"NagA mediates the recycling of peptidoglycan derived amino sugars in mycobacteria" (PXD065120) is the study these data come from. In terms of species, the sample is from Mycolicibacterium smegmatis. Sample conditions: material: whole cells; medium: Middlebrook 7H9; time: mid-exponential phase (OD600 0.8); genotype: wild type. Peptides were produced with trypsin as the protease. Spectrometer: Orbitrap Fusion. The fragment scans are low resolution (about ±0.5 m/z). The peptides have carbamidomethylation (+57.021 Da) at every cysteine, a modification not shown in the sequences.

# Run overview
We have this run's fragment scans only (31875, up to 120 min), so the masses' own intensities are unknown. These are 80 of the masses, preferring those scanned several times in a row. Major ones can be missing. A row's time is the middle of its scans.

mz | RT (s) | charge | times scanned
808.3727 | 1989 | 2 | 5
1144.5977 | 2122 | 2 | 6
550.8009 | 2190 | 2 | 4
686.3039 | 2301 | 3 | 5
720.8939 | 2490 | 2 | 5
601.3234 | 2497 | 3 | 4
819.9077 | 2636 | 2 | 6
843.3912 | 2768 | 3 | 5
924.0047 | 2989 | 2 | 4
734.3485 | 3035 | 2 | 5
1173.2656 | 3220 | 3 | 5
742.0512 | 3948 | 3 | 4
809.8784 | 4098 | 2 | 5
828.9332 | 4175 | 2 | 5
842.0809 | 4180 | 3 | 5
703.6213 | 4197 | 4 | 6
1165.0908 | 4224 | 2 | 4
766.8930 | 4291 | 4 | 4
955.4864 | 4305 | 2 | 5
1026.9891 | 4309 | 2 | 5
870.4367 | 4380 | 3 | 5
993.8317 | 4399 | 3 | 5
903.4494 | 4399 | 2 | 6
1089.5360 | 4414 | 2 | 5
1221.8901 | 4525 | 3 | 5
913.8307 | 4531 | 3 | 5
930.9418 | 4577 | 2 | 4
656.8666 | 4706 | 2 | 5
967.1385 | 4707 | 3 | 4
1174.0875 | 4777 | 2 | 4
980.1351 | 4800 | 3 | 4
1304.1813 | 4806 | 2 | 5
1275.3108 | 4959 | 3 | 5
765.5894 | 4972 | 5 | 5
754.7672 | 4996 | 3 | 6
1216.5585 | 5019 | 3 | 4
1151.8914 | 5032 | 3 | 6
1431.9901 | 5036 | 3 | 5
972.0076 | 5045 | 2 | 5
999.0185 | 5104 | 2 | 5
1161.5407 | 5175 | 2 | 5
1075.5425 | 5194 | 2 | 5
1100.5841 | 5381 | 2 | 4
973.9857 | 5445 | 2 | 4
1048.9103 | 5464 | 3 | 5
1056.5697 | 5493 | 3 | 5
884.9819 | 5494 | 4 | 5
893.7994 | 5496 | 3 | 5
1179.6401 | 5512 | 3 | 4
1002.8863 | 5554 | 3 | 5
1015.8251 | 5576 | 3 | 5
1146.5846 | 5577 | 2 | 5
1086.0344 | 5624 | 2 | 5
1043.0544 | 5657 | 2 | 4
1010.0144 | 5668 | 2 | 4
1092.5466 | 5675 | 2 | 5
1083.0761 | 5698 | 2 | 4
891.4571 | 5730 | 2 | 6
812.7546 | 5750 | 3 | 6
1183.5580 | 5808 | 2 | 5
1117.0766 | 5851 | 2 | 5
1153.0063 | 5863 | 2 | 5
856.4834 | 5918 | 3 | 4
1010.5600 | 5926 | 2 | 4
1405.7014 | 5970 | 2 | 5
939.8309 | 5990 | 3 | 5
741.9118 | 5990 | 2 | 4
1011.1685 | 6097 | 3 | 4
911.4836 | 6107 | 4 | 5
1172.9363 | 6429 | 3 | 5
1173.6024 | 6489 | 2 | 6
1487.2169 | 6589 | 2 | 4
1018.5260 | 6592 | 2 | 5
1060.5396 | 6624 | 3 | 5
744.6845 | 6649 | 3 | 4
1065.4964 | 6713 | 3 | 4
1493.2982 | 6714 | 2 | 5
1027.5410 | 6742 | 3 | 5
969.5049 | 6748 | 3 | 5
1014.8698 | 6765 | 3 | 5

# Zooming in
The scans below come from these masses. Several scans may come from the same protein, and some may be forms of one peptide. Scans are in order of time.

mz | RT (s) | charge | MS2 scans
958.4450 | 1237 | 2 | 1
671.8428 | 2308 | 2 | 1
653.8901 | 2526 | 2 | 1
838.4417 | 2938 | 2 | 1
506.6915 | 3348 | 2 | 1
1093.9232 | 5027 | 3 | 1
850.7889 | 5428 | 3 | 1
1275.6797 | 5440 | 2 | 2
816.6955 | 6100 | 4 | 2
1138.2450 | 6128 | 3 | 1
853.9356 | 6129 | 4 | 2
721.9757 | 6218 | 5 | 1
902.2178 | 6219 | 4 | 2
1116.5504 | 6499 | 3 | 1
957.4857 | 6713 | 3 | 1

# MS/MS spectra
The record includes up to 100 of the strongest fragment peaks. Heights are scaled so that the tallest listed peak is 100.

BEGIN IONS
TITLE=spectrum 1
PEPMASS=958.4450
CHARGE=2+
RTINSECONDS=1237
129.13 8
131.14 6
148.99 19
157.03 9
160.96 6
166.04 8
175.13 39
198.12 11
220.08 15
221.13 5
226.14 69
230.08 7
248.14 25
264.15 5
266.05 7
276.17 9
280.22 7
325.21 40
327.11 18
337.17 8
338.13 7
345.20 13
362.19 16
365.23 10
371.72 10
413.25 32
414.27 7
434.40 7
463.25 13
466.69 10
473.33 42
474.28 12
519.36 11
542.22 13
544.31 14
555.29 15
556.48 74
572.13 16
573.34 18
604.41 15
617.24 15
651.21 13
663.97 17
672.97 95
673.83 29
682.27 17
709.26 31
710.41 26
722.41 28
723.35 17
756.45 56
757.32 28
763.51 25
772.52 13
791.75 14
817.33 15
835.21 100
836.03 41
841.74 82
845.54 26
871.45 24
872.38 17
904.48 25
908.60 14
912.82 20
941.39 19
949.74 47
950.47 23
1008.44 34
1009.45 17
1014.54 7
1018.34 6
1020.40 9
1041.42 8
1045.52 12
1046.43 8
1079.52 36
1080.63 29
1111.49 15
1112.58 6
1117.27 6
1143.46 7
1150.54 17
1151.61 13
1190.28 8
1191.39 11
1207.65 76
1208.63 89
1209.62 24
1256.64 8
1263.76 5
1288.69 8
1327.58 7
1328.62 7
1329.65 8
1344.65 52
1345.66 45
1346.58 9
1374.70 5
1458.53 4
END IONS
Proposed peptide: CSPQVHGAAHDTLEHTR
Est. probability: 99%
Source protein: Histidine ammonia-lyase (hutH, A0QRN7)
Annotation:
* 175.13 = y1 +R
* 276.17 = y2 +T
* 413.25 = y3 +H
* 542.22 = y4 +E
* 756.45 = y6 +TL
* 871.45 = y7 +D
* 1008.44 = y8 +H
* 1079.52 = y9 +A
* 1150.54 = y10 +A
* 1207.65 = y11 +G
* 604.41 = y11++
* 1344.65 = y12 +H
* 672.97 = y12++
* 722.41 = y13++ +V
* 835.21 = y15++ +PQ
* 248.14 = b2 +CS
* 345.20 = b3 +P
* 473.33 = b4 +Q
* 572.13 = b5 +V
* 709.26 = b6 +H
* 1045.52 = b10
* 1374.70 = b13 +DTL
* 157.03 = y1-H2O
* 1327.58 = y12-NH3
* 230.08 = b2-H2O
* 327.11 = b3-H2O
* 555.29 = b5-NH3
* 1143.46 = b11-NH3
* 220.08 = a2
* 544.31 = a5
* 949.74 = parent-H2O++
* 414.27 = y3 M+1
* 474.28 = b4 M+1
* 757.32 = y6 M+1
* 872.38 = y7 M+1
* 1009.45 = y8 M+1
* 1046.43 = b10 M+1
* 1080.63 = y9 M+1
* 1151.61 = y10 M+1
* 1328.62 = y12-NH3 M+1
* 1345.66 = y12 M+1

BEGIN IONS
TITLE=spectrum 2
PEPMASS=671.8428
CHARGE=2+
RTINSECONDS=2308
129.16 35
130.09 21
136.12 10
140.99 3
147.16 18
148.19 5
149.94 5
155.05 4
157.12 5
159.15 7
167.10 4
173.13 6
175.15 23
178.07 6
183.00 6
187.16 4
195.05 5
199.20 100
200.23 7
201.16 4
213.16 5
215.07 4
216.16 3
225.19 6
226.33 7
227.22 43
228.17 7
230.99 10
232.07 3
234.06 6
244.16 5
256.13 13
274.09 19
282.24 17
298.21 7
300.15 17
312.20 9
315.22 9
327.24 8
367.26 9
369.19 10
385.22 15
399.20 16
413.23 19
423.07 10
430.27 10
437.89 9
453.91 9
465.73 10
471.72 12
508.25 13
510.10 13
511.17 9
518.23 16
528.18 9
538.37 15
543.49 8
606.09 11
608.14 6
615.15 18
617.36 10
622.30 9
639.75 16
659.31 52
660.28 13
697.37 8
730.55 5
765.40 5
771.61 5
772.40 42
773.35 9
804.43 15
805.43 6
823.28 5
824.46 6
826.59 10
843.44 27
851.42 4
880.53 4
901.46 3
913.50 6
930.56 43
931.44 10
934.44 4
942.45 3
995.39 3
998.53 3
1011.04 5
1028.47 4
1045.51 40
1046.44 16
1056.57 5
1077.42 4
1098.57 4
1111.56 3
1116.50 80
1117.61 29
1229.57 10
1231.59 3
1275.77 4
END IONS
Proposed peptide: LLADSAIMESHR
Est. probability: 99%
Source protein: Histidine ammonia-lyase (hutH, A0QRN7)
Annotation:
* 175.15 = y1 +R
* 312.20 = y2 +H
* 399.20 = y3 +S
* 528.18 = y4 +E
* 659.31 = y5 +M
* 772.40 = y6 +I
* 843.44 = y7 +A
* 930.56 = y8 +S
* 465.73 = y8++
* 1045.51 = y9 +D
* 1116.50 = y10 +A
* 1229.57 = y11 +L
* 227.22 = b2 +LL
* 298.21 = b3 +A
* 413.23 = b4 +D
* 157.12 = y1-H2O
* 913.50 = y8-NH3
* 1028.47 = y9-NH3
* 1098.57 = y10-H2O
* 199.20 = a2
* 385.22 = a4
* 660.28 = y5 M+1
* 773.35 = y6 M+1
* 931.44 = y8 M+1
* 1046.44 = y9 M+1
* 1117.61 = y10 M+1

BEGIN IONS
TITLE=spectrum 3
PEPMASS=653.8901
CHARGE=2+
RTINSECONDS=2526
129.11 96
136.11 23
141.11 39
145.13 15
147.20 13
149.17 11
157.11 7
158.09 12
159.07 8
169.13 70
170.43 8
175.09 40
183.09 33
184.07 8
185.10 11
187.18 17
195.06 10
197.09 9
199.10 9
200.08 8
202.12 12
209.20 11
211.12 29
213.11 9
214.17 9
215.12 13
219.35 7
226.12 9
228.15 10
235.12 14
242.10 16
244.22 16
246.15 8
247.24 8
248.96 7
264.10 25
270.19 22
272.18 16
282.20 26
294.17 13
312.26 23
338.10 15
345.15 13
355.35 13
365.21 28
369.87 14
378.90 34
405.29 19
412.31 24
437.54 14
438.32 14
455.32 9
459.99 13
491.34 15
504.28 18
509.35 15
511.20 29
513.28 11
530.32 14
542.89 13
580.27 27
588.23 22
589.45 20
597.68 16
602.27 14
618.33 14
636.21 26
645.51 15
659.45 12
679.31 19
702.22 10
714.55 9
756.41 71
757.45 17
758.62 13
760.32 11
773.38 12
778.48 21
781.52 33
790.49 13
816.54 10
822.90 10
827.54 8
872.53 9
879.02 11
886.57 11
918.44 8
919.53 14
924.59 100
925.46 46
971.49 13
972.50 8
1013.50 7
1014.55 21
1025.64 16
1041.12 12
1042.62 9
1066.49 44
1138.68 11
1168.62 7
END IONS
Proposed peptide: APLTPAPATAAVVK
Est. probability: 99%
Source protein: Histidine ammonia-lyase (hutH, A0QRN7)
Annotation:
* 147.20 = y1 +K
* 246.15 = y2 +V
* 345.15 = y3 +V
* 659.45 = y7
* 756.41 = y8 +P
* 378.90 = y8++
* 827.54 = y9 +A
* 924.59 = y10 +P
* 1025.64 = y11 +T
* 513.28 = y11++
* 1138.68 = y12 +L
* 169.13 = b2 +AP
* 282.20 = b3 +L
* 129.11 = y1-H2O
* 228.15 = y2-H2O
* 264.10 = b3-H2O
* 365.21 = b4-H2O
* 141.11 = a2
* 757.45 = y8 M+1
* 925.46 = y10 M+1

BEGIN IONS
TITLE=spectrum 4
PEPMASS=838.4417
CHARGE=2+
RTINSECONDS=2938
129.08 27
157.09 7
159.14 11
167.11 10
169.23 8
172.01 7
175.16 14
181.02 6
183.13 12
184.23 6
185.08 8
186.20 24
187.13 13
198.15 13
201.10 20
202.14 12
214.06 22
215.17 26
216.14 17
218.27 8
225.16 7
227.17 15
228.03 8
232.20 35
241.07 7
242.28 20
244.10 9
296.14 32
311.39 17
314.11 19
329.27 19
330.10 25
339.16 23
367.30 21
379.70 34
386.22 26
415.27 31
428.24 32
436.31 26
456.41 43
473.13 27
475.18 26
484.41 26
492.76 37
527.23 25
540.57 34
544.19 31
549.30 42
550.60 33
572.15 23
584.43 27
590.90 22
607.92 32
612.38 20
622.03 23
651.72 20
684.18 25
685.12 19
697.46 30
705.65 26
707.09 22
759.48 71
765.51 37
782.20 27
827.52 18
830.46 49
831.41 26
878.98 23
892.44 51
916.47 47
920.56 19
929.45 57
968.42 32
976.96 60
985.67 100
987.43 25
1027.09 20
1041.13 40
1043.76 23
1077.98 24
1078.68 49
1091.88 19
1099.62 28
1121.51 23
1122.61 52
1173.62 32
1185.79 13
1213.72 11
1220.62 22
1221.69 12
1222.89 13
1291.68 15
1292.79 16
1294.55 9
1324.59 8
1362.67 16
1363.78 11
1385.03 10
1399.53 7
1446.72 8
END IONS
Proposed peptide: ELAAAVDNPVVLHDGR
Est. probability: 90%
Source protein: Histidine ammonia-lyase (hutH, A0QRN7)
Annotation:
* 175.16 = y1 +R
* 232.20 = y2 +G
* 484.41 = y4 +HD
* 892.44 = y8
* 1121.51 = y10 +DN
* 1220.62 = y11 +V
* 1291.68 = y12 +A
* 1362.67 = y13 +A
* 314.11 = b3 +ELA
* 456.41 = b5 +AA
* 157.09 = y1-H2O
* 329.27 = y3-H2O
* 330.10 = y3-NH3
* 225.16 = b2-H2O
* 296.14 = b3-H2O
* 367.30 = b4-H2O
* 527.23 = a6
* 215.17 = a2 or y2-NH3
* 1221.69 = y11 M+1
* 1363.78 = y13 M+1

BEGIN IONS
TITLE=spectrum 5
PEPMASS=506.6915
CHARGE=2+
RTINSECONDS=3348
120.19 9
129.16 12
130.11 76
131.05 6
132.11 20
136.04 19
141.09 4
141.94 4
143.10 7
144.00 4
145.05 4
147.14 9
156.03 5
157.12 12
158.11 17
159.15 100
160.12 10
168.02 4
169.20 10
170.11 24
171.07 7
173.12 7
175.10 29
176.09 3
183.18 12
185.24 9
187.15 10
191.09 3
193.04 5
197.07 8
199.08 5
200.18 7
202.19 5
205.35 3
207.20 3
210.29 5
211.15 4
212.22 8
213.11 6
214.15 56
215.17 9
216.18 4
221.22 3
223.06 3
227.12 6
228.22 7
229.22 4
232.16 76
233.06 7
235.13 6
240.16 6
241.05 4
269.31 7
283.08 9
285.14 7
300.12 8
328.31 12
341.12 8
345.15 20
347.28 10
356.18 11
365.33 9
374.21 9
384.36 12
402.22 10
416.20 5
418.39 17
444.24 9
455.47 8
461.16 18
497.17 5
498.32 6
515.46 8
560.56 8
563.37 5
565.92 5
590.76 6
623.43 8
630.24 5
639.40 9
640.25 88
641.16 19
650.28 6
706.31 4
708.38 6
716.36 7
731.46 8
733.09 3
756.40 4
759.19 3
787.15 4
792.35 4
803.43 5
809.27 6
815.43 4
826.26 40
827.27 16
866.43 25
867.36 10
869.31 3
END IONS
Proposed peptide: none found

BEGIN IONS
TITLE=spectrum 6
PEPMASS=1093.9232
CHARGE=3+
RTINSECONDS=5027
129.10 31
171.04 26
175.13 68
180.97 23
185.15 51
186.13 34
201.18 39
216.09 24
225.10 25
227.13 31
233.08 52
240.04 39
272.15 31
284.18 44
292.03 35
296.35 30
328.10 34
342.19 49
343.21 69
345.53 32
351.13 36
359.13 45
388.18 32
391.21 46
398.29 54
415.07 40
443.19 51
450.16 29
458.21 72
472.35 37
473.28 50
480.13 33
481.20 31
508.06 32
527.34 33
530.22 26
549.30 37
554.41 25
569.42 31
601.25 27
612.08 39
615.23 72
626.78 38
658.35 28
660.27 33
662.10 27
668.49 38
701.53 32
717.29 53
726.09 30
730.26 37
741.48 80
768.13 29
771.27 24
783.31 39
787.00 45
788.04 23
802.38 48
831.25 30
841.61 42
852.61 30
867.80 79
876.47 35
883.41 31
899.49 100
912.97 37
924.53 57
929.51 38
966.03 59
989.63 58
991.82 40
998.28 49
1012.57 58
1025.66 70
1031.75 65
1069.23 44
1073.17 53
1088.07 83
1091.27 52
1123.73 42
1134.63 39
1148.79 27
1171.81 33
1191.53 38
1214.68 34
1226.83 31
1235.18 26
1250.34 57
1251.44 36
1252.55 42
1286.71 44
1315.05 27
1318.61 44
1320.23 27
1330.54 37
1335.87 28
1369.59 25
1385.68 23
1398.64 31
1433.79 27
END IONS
Proposed peptide: LSTLATGHTGIRPQTAELM(ox)AAMLSAGITPVVR
Est. probability: 90%
Next best: LSTLATGHTGIRPQTAELMAAM(ox)LSAGITPVVR, probability 10%
Source protein: Histidine ammonia-lyase (hutH, A0QRN7)
Annotation for the first candidate:
* 175.13 = y1 +R
* 741.48 = y7
* 899.49 = y9 +SA
* 450.16 = y9++
* 1012.57 = y10 +L
* 1214.68 = y12 +AM
* 1250.34 = y24++
* 1318.61 = y25++ +H
* 201.18 = b2 +LS
* 391.21 = b8++
* 1433.79 = b14
* 768.13 = b15++ +T
* 998.28 = b19++
* 1069.23 = b21++ +AA
* 1134.63 = b22++ +M
* 554.41 = y5-NH3
* 1088.07 = parent-H2O+++

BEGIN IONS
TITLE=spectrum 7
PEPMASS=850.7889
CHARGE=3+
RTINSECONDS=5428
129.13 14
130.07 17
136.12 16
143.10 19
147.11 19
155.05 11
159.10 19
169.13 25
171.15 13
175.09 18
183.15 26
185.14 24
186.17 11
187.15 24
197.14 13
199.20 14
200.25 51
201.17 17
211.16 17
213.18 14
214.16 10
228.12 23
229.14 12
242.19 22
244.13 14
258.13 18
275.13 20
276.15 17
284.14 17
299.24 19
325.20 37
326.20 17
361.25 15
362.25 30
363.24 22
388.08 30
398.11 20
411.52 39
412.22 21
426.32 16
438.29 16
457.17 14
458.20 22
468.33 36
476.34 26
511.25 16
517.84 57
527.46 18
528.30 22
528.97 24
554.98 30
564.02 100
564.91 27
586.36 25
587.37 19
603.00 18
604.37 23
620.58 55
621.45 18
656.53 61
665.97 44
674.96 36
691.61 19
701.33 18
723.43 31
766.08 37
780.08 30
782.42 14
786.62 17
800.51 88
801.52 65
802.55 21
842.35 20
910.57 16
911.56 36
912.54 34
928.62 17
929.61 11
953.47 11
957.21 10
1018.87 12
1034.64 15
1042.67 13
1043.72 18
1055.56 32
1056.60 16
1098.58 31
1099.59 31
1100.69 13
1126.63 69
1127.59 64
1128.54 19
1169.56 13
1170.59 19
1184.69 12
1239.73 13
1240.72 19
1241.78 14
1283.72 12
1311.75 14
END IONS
Proposed peptide: DASGTLRPAADALAAAGLQPVQLSEK
Est. probability: 99%
Source protein: Histidine ammonia-lyase (hutH, A0QRN7)
Annotation:
* 147.11 = y1 +K
* 476.34 = y4 +LSE
* 604.37 = y5 +Q
* 800.51 = y7 +PV
* 928.62 = y8 +Q
* 1098.58 = y10 +GL
* 1169.56 = y11 +A
* 1240.72 = y12 +A
* 1311.75 = y13 +A
* 656.53 = y13++
* 187.15 = b2 +DA
* 701.33 = b7
* 1055.56 = b11
* 1126.63 = b12 +A
* 564.02 = b12++
* 1239.73 = b13 +L
* 620.58 = b13++
* 691.61 = b15++ +AA
* 129.13 = y1-H2O
* 586.36 = y5-H2O
* 910.57 = y8-H2O
* 169.13 = b2-H2O
* 159.10 = a2
* 929.61 = y8 M+1
* 1056.60 = b11 M+1
* 1241.78 = y12 M+1

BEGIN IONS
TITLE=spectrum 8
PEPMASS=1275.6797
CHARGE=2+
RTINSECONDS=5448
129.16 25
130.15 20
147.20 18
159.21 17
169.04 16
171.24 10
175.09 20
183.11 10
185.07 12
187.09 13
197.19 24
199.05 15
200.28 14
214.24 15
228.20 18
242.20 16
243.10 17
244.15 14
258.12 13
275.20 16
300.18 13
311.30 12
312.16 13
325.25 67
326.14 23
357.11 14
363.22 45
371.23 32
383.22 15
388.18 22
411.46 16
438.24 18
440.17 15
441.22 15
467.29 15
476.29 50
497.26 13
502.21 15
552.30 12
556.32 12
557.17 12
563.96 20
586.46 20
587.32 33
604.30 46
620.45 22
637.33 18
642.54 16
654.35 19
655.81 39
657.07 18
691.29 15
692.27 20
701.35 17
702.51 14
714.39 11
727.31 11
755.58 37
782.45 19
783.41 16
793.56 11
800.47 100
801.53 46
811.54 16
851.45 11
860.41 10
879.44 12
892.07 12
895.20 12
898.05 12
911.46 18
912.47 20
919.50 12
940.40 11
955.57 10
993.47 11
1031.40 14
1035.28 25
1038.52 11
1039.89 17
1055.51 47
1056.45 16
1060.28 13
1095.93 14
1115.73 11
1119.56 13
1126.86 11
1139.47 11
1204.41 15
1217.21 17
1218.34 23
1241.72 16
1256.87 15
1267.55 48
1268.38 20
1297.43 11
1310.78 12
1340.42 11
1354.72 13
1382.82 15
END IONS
Same neutral mass as scan 7, at another charge and at about the same time. Recurring here: scan 7's b2, b7, b11, y1, y4, y5 and y7.
Proposed peptide: DASGTLRPAADALAAAGLQPVQLSEK
Est. probability: 99%
Source protein: Histidine ammonia-lyase (hutH, A0QRN7)
Annotation:
* 147.20 = y1 +K
* 363.22 = y3 +SE
* 476.29 = y4 +L
* 604.30 = y5 +Q
* 800.47 = y7 +PV
* 1060.28 = y21++
* 1218.34 = y25++
* 187.09 = b2 +DA
* 701.35 = b7
* 940.40 = b10 +PAA
* 1055.51 = b11 +D
* 1310.78 = b14 +ALA
* 655.81 = b14++
* 755.58 = b17++ +AAG
* 129.16 = y1-H2O
* 258.12 = y2-H2O
* 587.32 = y5-NH3
* 782.45 = y7-H2O
* 911.46 = y8-NH3
* 169.04 = b2-H2O
* 851.45 = b9-H2O
* 1038.52 = b11-NH3
* 912.47 = a10
* 1267.55 = parent-NH3++
* 801.53 = y7 M+1
* 1056.45 = b11 M+1

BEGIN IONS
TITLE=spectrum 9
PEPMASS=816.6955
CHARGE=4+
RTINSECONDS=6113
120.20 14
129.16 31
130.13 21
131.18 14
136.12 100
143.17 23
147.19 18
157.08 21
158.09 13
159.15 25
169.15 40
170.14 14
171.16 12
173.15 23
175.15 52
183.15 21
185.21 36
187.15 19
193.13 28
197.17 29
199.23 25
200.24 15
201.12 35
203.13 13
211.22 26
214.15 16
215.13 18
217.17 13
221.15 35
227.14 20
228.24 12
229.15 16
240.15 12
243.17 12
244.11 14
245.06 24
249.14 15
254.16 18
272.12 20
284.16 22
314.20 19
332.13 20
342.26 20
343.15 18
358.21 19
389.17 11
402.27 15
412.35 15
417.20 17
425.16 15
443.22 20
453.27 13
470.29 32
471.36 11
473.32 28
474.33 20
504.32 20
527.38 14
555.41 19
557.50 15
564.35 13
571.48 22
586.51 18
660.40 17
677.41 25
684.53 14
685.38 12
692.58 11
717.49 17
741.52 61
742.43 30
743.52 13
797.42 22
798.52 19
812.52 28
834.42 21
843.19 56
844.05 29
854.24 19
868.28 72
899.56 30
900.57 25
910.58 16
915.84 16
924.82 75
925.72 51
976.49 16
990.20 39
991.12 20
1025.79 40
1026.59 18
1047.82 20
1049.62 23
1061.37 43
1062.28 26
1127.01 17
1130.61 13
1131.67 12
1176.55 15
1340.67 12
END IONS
Against scan 6, this peptide measures about 15.99 Da lighter. Recurring here: scan 6's b2, y1, y7 and y9. Shifted by that mass, divided by the ion's charge: that scan's b19++ to 990.20, b21++ to 1061.37.
Proposed peptide: LSTLATGHTGIRPQTAELMAAMLSAGITPVVR
Est. probability: 99%
Source protein: Histidine ammonia-lyase (hutH, A0QRN7)
Annotation:
* 175.15 = y1 +R
* 187.15 = y3++ +VV
* 470.29 = y4 +P
* 571.48 = y5 +T
* 684.53 = y6 +I
* 741.52 = y7 +G
* 812.52 = y8 +A
* 899.56 = y9 +S
* 201.12 = b2 +LS
* 717.49 = b14++
* 868.28 = b17++ +TAE
* 924.82 = b18++ +L
* 990.20 = b19++ +M
* 1025.79 = b20++ +A
* 1061.37 = b21++ +A
* 453.27 = y4-NH3
* 183.15 = b2-H2O
* 284.16 = b3-H2O
* 173.15 = a2
* 471.36 = y4 M+1
* 742.43 = y7 M+1

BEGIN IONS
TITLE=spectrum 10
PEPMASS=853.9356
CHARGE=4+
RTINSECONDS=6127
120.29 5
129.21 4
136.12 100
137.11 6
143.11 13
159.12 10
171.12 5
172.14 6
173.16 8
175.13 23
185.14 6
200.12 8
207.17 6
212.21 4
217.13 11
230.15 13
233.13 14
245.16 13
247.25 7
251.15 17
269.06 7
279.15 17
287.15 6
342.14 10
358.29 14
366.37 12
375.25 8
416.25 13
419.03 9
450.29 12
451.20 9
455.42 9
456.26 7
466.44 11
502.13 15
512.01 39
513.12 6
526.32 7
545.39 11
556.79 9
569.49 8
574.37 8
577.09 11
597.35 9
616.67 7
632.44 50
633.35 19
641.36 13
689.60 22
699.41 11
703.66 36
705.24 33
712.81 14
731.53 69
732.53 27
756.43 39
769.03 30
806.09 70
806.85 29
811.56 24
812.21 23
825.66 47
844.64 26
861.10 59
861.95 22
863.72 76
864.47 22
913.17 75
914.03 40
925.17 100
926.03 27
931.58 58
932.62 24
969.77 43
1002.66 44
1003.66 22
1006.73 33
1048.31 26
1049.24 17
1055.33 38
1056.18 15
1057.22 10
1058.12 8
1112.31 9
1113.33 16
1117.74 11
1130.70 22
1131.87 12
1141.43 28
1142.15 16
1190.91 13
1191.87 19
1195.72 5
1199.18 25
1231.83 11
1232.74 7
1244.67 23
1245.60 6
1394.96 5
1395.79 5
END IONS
Proposed peptide: GLPPFLADDPGVDSGHMIAQYTQASIVSELKR
Est. probability: 99%
Source protein: Histidine ammonia-lyase (hutH, A0QRN7)
Annotation:
* 175.13 = y1 +R
* 416.25 = y3 +LK
* 545.39 = y4 +E
* 632.44 = y5 +S
* 731.53 = y6 +V
* 366.37 = y6++
* 844.64 = y7 +I
* 931.58 = y8 +S
* 466.44 = y8++
* 1002.66 = y9 +A
* 1130.70 = y10 +Q
* 1231.83 = y11 +T
* 616.67 = y11++
* 1117.74 = y20++
* 1195.72 = y22++ +GV
* 171.12 = b2 +GL
* 811.56 = b8
* 1142.15 = b22++
* 120.29 = immonium F
* 136.12 = immonium Y
* 633.35 = y5 M+1
* 732.53 = y6 M+1
* 932.62 = y8 M+1
* 1003.66 = y9 M+1
* 1131.87 = y10 M+1

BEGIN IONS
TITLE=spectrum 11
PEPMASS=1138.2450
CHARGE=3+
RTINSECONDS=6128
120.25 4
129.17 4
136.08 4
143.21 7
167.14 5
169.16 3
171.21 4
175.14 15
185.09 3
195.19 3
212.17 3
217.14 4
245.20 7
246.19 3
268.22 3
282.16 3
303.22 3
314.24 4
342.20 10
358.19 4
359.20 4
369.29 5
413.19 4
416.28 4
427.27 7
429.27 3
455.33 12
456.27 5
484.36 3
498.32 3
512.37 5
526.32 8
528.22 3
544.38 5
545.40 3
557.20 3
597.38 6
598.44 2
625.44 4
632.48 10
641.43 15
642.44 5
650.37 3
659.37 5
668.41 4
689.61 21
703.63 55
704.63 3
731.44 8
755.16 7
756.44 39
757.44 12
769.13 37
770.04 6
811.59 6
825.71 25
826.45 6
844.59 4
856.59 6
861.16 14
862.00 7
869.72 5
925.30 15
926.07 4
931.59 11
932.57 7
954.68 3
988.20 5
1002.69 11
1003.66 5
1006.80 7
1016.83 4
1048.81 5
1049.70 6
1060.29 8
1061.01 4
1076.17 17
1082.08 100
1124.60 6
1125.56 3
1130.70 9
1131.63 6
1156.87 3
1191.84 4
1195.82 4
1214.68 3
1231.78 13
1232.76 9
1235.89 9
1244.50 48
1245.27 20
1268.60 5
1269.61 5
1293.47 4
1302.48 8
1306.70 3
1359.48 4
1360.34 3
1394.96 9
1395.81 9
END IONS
The same neutral mass as scan 10, at another charge and at about the same time. The peaks in common include scan 10's y5, y6, y7, y8, y9, y10, y11 and y22++.
Proposed peptide: GLPPFLADDPGVDSGHMIAQYTQASIVSELKR
Est. probability: 99%
Source protein: Histidine ammonia-lyase (hutH, A0QRN7)
Annotation:
* 175.14 = y1 +R
* 303.22 = y2 +K
* 416.28 = y3 +L
* 632.48 = y5 +SE
* 731.44 = y6 +V
* 844.59 = y7 +I
* 931.59 = y8 +S
* 1002.69 = y9 +A
* 1130.70 = y10 +Q
* 1231.78 = y11 +T
* 988.20 = y17++
* 1060.29 = y19++ +SG
* 1195.82 = y22++ +GVD
* 1244.50 = y23++ +P
* 171.21 = b2 +GL
* 268.22 = b3 +P
* 512.37 = b5 +PF
* 625.44 = b6 +L
* 811.59 = b8 +AD
* 143.21 = a2
* 1394.96 = y26++ or y12
* 120.25 = immonium F
* 136.08 = immonium Y
* 932.57 = y8 M+1
* 1003.66 = y9 M+1
* 1131.63 = y10 M+1
* 1232.76 = y11 M+1

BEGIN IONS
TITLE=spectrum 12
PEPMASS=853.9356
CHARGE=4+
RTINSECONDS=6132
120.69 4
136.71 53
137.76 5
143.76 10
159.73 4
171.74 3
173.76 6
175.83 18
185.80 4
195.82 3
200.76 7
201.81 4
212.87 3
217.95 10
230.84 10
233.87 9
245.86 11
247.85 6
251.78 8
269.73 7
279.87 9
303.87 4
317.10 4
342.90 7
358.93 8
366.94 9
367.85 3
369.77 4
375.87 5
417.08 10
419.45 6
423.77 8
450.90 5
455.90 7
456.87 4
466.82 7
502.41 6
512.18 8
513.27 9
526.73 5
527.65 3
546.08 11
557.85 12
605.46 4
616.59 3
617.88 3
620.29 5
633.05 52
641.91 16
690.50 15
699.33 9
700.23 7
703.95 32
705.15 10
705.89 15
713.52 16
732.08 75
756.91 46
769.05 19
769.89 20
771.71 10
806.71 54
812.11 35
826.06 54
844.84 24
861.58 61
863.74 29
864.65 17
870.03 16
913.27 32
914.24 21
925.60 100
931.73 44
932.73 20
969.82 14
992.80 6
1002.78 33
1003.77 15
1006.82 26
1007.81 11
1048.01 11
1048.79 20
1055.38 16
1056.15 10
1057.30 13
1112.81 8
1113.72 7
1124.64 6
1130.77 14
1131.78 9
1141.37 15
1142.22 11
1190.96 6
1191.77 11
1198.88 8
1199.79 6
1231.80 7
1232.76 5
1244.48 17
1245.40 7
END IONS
Same precursor as scan 10 and at about the same time. Shared peaks include that scan's y7, y8, y9, y10, y11 and y11++.
Proposed peptide: GLPPFLADDPGVDSGHMIAQYTQASIVSELKR
Est. probability: 90%
Source protein: Histidine ammonia-lyase (hutH, A0QRN7)
Annotation:
* 844.84 = y7
* 931.73 = y8 +S
* 1002.78 = y9 +A
* 1130.77 = y10 +Q
* 1231.80 = y11 +T
* 616.59 = y11++
* 1244.48 = y23++
* 713.52 = y6-H2O
* 1112.81 = y10-H2O
* 932.73 = y8 M+1
* 1003.77 = y9 M+1
* 1131.78 = y10 M+1
* 1232.76 = y11 M+1

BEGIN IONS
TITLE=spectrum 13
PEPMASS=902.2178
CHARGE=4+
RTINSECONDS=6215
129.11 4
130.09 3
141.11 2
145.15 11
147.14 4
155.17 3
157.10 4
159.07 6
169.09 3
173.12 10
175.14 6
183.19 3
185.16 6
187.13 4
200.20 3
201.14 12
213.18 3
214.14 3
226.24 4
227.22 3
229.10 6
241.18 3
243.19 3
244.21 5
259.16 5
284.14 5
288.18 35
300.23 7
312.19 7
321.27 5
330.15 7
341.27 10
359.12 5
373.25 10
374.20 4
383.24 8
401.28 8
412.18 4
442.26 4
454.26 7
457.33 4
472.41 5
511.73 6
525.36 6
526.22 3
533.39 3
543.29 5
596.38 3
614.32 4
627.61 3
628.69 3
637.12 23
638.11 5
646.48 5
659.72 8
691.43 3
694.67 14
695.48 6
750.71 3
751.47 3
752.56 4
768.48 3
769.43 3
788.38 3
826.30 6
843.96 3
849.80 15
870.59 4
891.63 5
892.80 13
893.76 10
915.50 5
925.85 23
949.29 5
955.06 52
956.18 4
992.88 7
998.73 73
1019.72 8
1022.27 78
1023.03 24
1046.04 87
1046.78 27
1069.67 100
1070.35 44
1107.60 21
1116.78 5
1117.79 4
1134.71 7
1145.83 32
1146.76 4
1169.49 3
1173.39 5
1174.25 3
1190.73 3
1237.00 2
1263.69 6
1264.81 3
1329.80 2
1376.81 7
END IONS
Proposed peptide: TADIAAAMSVEALLGTDRVFADDLQALRPHPGQR
Est. probability: 99%
Source protein: Histidine ammonia-lyase (hutH, A0QRN7)
Annotation:
* 175.14 = y1 +R
* 457.33 = y4 +PGQ
* 691.43 = y6 +PH
* 637.12 = y11++
* 694.67 = y12++ +D
* 659.72 = y17+++
* 1046.04 = y18++ +D
* 849.80 = y23+++
* 892.80 = y24+++ +E
* 925.85 = y25+++ +V
* 1022.27 = y28+++ +AMS
* 1069.67 = y30+++ +AA
* 173.12 = b2 +TA
* 288.18 = b3 +D
* 401.28 = b4 +I
* 201.14 = b4++
* 472.41 = b5 +A
* 543.29 = b6 +A
* 614.32 = b7 +A
* 155.17 = b2-H2O
* 383.24 = b4-H2O
* 454.26 = b5-H2O
* 525.36 = b6-H2O
* 596.38 = b7-H2O
* 145.15 = a2
* 373.25 = a4 or b8++
* 526.22 = b6-H2O M+1

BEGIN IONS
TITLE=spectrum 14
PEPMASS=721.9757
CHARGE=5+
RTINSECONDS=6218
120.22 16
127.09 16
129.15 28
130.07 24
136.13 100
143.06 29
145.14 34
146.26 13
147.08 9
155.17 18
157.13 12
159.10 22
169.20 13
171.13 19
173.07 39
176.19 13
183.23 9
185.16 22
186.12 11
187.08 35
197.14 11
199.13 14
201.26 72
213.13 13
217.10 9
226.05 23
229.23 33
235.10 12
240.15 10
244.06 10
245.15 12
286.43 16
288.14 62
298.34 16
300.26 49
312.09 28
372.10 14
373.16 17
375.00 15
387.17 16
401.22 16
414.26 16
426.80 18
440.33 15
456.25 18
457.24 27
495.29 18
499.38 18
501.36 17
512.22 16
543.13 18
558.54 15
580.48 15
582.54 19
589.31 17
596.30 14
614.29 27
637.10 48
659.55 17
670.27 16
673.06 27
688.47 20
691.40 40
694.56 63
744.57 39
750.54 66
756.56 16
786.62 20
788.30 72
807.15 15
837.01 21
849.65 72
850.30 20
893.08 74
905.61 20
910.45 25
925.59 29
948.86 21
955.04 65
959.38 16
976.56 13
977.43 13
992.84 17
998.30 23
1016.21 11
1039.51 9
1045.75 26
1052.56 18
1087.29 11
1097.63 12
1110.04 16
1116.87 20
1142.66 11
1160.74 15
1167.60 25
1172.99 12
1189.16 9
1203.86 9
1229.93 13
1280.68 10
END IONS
The same neutral mass as scan 13, at another charge and at about the same time. Recurring here: scan 13's b4, b4++, b7, y4, y6, y11++, y12++ and y23+++.
Proposed peptide: TADIAAAMSVEALLGTDRVFADDLQALRPHPGQR
Est. probability: 99%
Source protein: Histidine ammonia-lyase (hutH, A0QRN7)
Annotation:
* 457.24 = y4
* 229.23 = y4++
* 691.40 = y6 +PH
* 580.48 = y10++
* 637.10 = y11++ +L
* 694.56 = y12++ +D
* 750.54 = y20+++
* 788.30 = y21+++ +L
* 849.65 = y23+++ +AL
* 173.07 = b2 +TA
* 288.14 = b3 +D
* 401.22 = b4 +I
* 201.26 = b4++
* 614.29 = b7 +AAA
* 1052.56 = b21++
* 1110.04 = b22++ +D
* 1167.60 = b23++ +D
* 157.13 = y1-H2O
* 1142.66 = y10-NH3
* 596.30 = b7-H2O
* 145.14 = a2
* 373.16 = a4 or b8++
* 120.22 = immonium F

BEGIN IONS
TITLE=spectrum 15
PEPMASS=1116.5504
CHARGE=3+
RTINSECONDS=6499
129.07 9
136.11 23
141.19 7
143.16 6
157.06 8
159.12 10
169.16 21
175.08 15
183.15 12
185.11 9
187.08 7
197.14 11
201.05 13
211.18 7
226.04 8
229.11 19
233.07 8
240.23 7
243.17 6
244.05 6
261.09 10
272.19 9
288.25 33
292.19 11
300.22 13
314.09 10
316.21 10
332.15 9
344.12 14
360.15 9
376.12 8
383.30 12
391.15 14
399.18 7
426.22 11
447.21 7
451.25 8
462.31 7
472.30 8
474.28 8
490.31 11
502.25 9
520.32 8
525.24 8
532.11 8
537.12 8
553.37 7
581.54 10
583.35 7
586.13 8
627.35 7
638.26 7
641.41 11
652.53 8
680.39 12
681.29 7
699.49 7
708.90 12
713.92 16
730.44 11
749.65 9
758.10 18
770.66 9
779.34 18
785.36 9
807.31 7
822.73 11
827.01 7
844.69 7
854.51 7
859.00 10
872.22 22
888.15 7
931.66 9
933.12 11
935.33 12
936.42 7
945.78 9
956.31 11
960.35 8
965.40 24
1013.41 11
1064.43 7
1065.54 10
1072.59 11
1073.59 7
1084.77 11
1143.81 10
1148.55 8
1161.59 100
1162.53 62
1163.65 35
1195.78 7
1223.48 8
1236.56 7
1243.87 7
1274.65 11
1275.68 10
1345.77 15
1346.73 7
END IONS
Proposed peptide: VESNGNFHGAPIGYALDFLAIPVADVASMSER
Est. probability: 99%
Source protein: Histidine ammonia-lyase (hutH, A0QRN7)
Annotation:
* 175.08 = y1 +R
* 391.15 = y3 +SE
* 680.39 = y6 +ASM
* 779.34 = y7 +V
* 965.40 = y9 +AD
* 1064.43 = y10 +V
* 1161.59 = y11 +P
* 1274.65 = y12 +I
* 1345.77 = y13 +A
* 229.11 = b2 +VE
* 316.21 = b3 +S
* 1013.41 = b10
* 1223.48 = b12 +PI
* 758.10 = b15++ +GYA
* 872.22 = b17++ +LD
* 945.78 = b18++ +F
* 157.06 = y1-H2O
* 211.18 = b2-H2O
* 201.05 = a2
* 288.25 = a3
* 136.11 = immonium Y
* 1162.53 = y11 M+1
* 1275.68 = y12 M+1
* 1346.73 = y13 M+1

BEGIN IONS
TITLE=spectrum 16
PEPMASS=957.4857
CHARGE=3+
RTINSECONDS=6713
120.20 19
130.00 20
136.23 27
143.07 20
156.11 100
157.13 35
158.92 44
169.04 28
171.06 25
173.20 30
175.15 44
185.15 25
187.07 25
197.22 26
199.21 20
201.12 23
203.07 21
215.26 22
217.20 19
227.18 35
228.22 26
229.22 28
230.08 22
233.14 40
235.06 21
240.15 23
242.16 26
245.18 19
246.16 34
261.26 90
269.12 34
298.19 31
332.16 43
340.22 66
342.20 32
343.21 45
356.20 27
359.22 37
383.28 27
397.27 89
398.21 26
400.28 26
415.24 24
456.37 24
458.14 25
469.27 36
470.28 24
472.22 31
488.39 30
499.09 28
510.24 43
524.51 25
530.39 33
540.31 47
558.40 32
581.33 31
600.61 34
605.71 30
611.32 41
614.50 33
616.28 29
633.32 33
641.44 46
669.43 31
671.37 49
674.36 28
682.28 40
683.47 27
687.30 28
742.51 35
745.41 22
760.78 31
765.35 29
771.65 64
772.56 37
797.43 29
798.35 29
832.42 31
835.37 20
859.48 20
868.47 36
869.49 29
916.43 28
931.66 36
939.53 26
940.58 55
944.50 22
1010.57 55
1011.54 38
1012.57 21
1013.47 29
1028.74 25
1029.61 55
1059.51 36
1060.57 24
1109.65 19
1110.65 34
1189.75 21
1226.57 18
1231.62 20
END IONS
Proposed peptide: FLAPEIEAAATMVGTGAMVAAAESAIGALH
Est. probability: 99%
Source protein: Histidine ammonia-lyase (hutH, A0QRN7)
Annotation:
* 156.11 = y1 +H
* 269.12 = y2 +L
* 340.22 = y3 +A
* 397.27 = y4 +G
* 199.21 = y4++
* 510.24 = y5 +I
* 581.33 = y6 +A
* 797.43 = y8 +ES
* 868.47 = y9 +A
* 939.53 = y10 +A
* 1010.57 = y11 +A
* 1109.65 = y12 +V
* 261.26 = b2 +FL
* 332.16 = b3 +A
* 558.40 = b5 +PE
* 671.37 = b6 +I
* 1013.47 = b10
* 540.31 = b5-H2O
* 1028.74 = b22-H2O++
* 233.14 = a2
* 120.20 = immonium F
* 398.21 = y4 M+1
* 1011.54 = y11 M+1

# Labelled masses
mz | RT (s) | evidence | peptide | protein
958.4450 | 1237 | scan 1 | CSPQVHGAAHDTLEHTR | hutH
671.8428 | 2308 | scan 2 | LLADSAIMESHR | hutH
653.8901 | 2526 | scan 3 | APLTPAPATAAVVK | hutH
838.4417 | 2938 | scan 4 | ELAAAVDNPVVLHDGR | hutH
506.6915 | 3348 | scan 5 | not assigned | -
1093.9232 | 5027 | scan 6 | LSTLATGHTGIRPQTAELM(ox)AAMLSAGITPVVR (site uncertain) | hutH
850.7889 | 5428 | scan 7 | DASGTLRPAADALAAAGLQPVQLSEK | hutH
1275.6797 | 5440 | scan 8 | DASGTLRPAADALAAAGLQPVQLSEK | hutH
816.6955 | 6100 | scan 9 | LSTLATGHTGIRPQTAELMAAMLSAGITPVVR | hutH
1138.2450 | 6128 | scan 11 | GLPPFLADDPGVDSGHMIAQYTQASIVSELKR | hutH
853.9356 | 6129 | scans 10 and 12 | GLPPFLADDPGVDSGHMIAQYTQASIVSELKR | hutH
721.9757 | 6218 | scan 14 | TADIAAAMSVEALLGTDRVFADDLQALRPHPGQR | hutH
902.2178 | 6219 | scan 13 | TADIAAAMSVEALLGTDRVFADDLQALRPHPGQR | hutH
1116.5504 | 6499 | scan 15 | VESNGNFHGAPIGYALDFLAIPVADVASMSER | hutH
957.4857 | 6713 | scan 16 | FLAPEIEAAATMVGTGAMVAAAESAIGALH | hutH

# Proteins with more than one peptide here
- Scans 1, 2, 3, 4, 6, 7, 8, 9, 10, 11, 12, 13, 14, 15 and 16: 10 peptides of Histidine ammonia-lyase (hutH, A0QRN7). These scans cover residues 107-138, 167-192, 221-254, 263-274, 289-305, 311-358, 371-402, 458-471 and 485-514 of its 514 residues.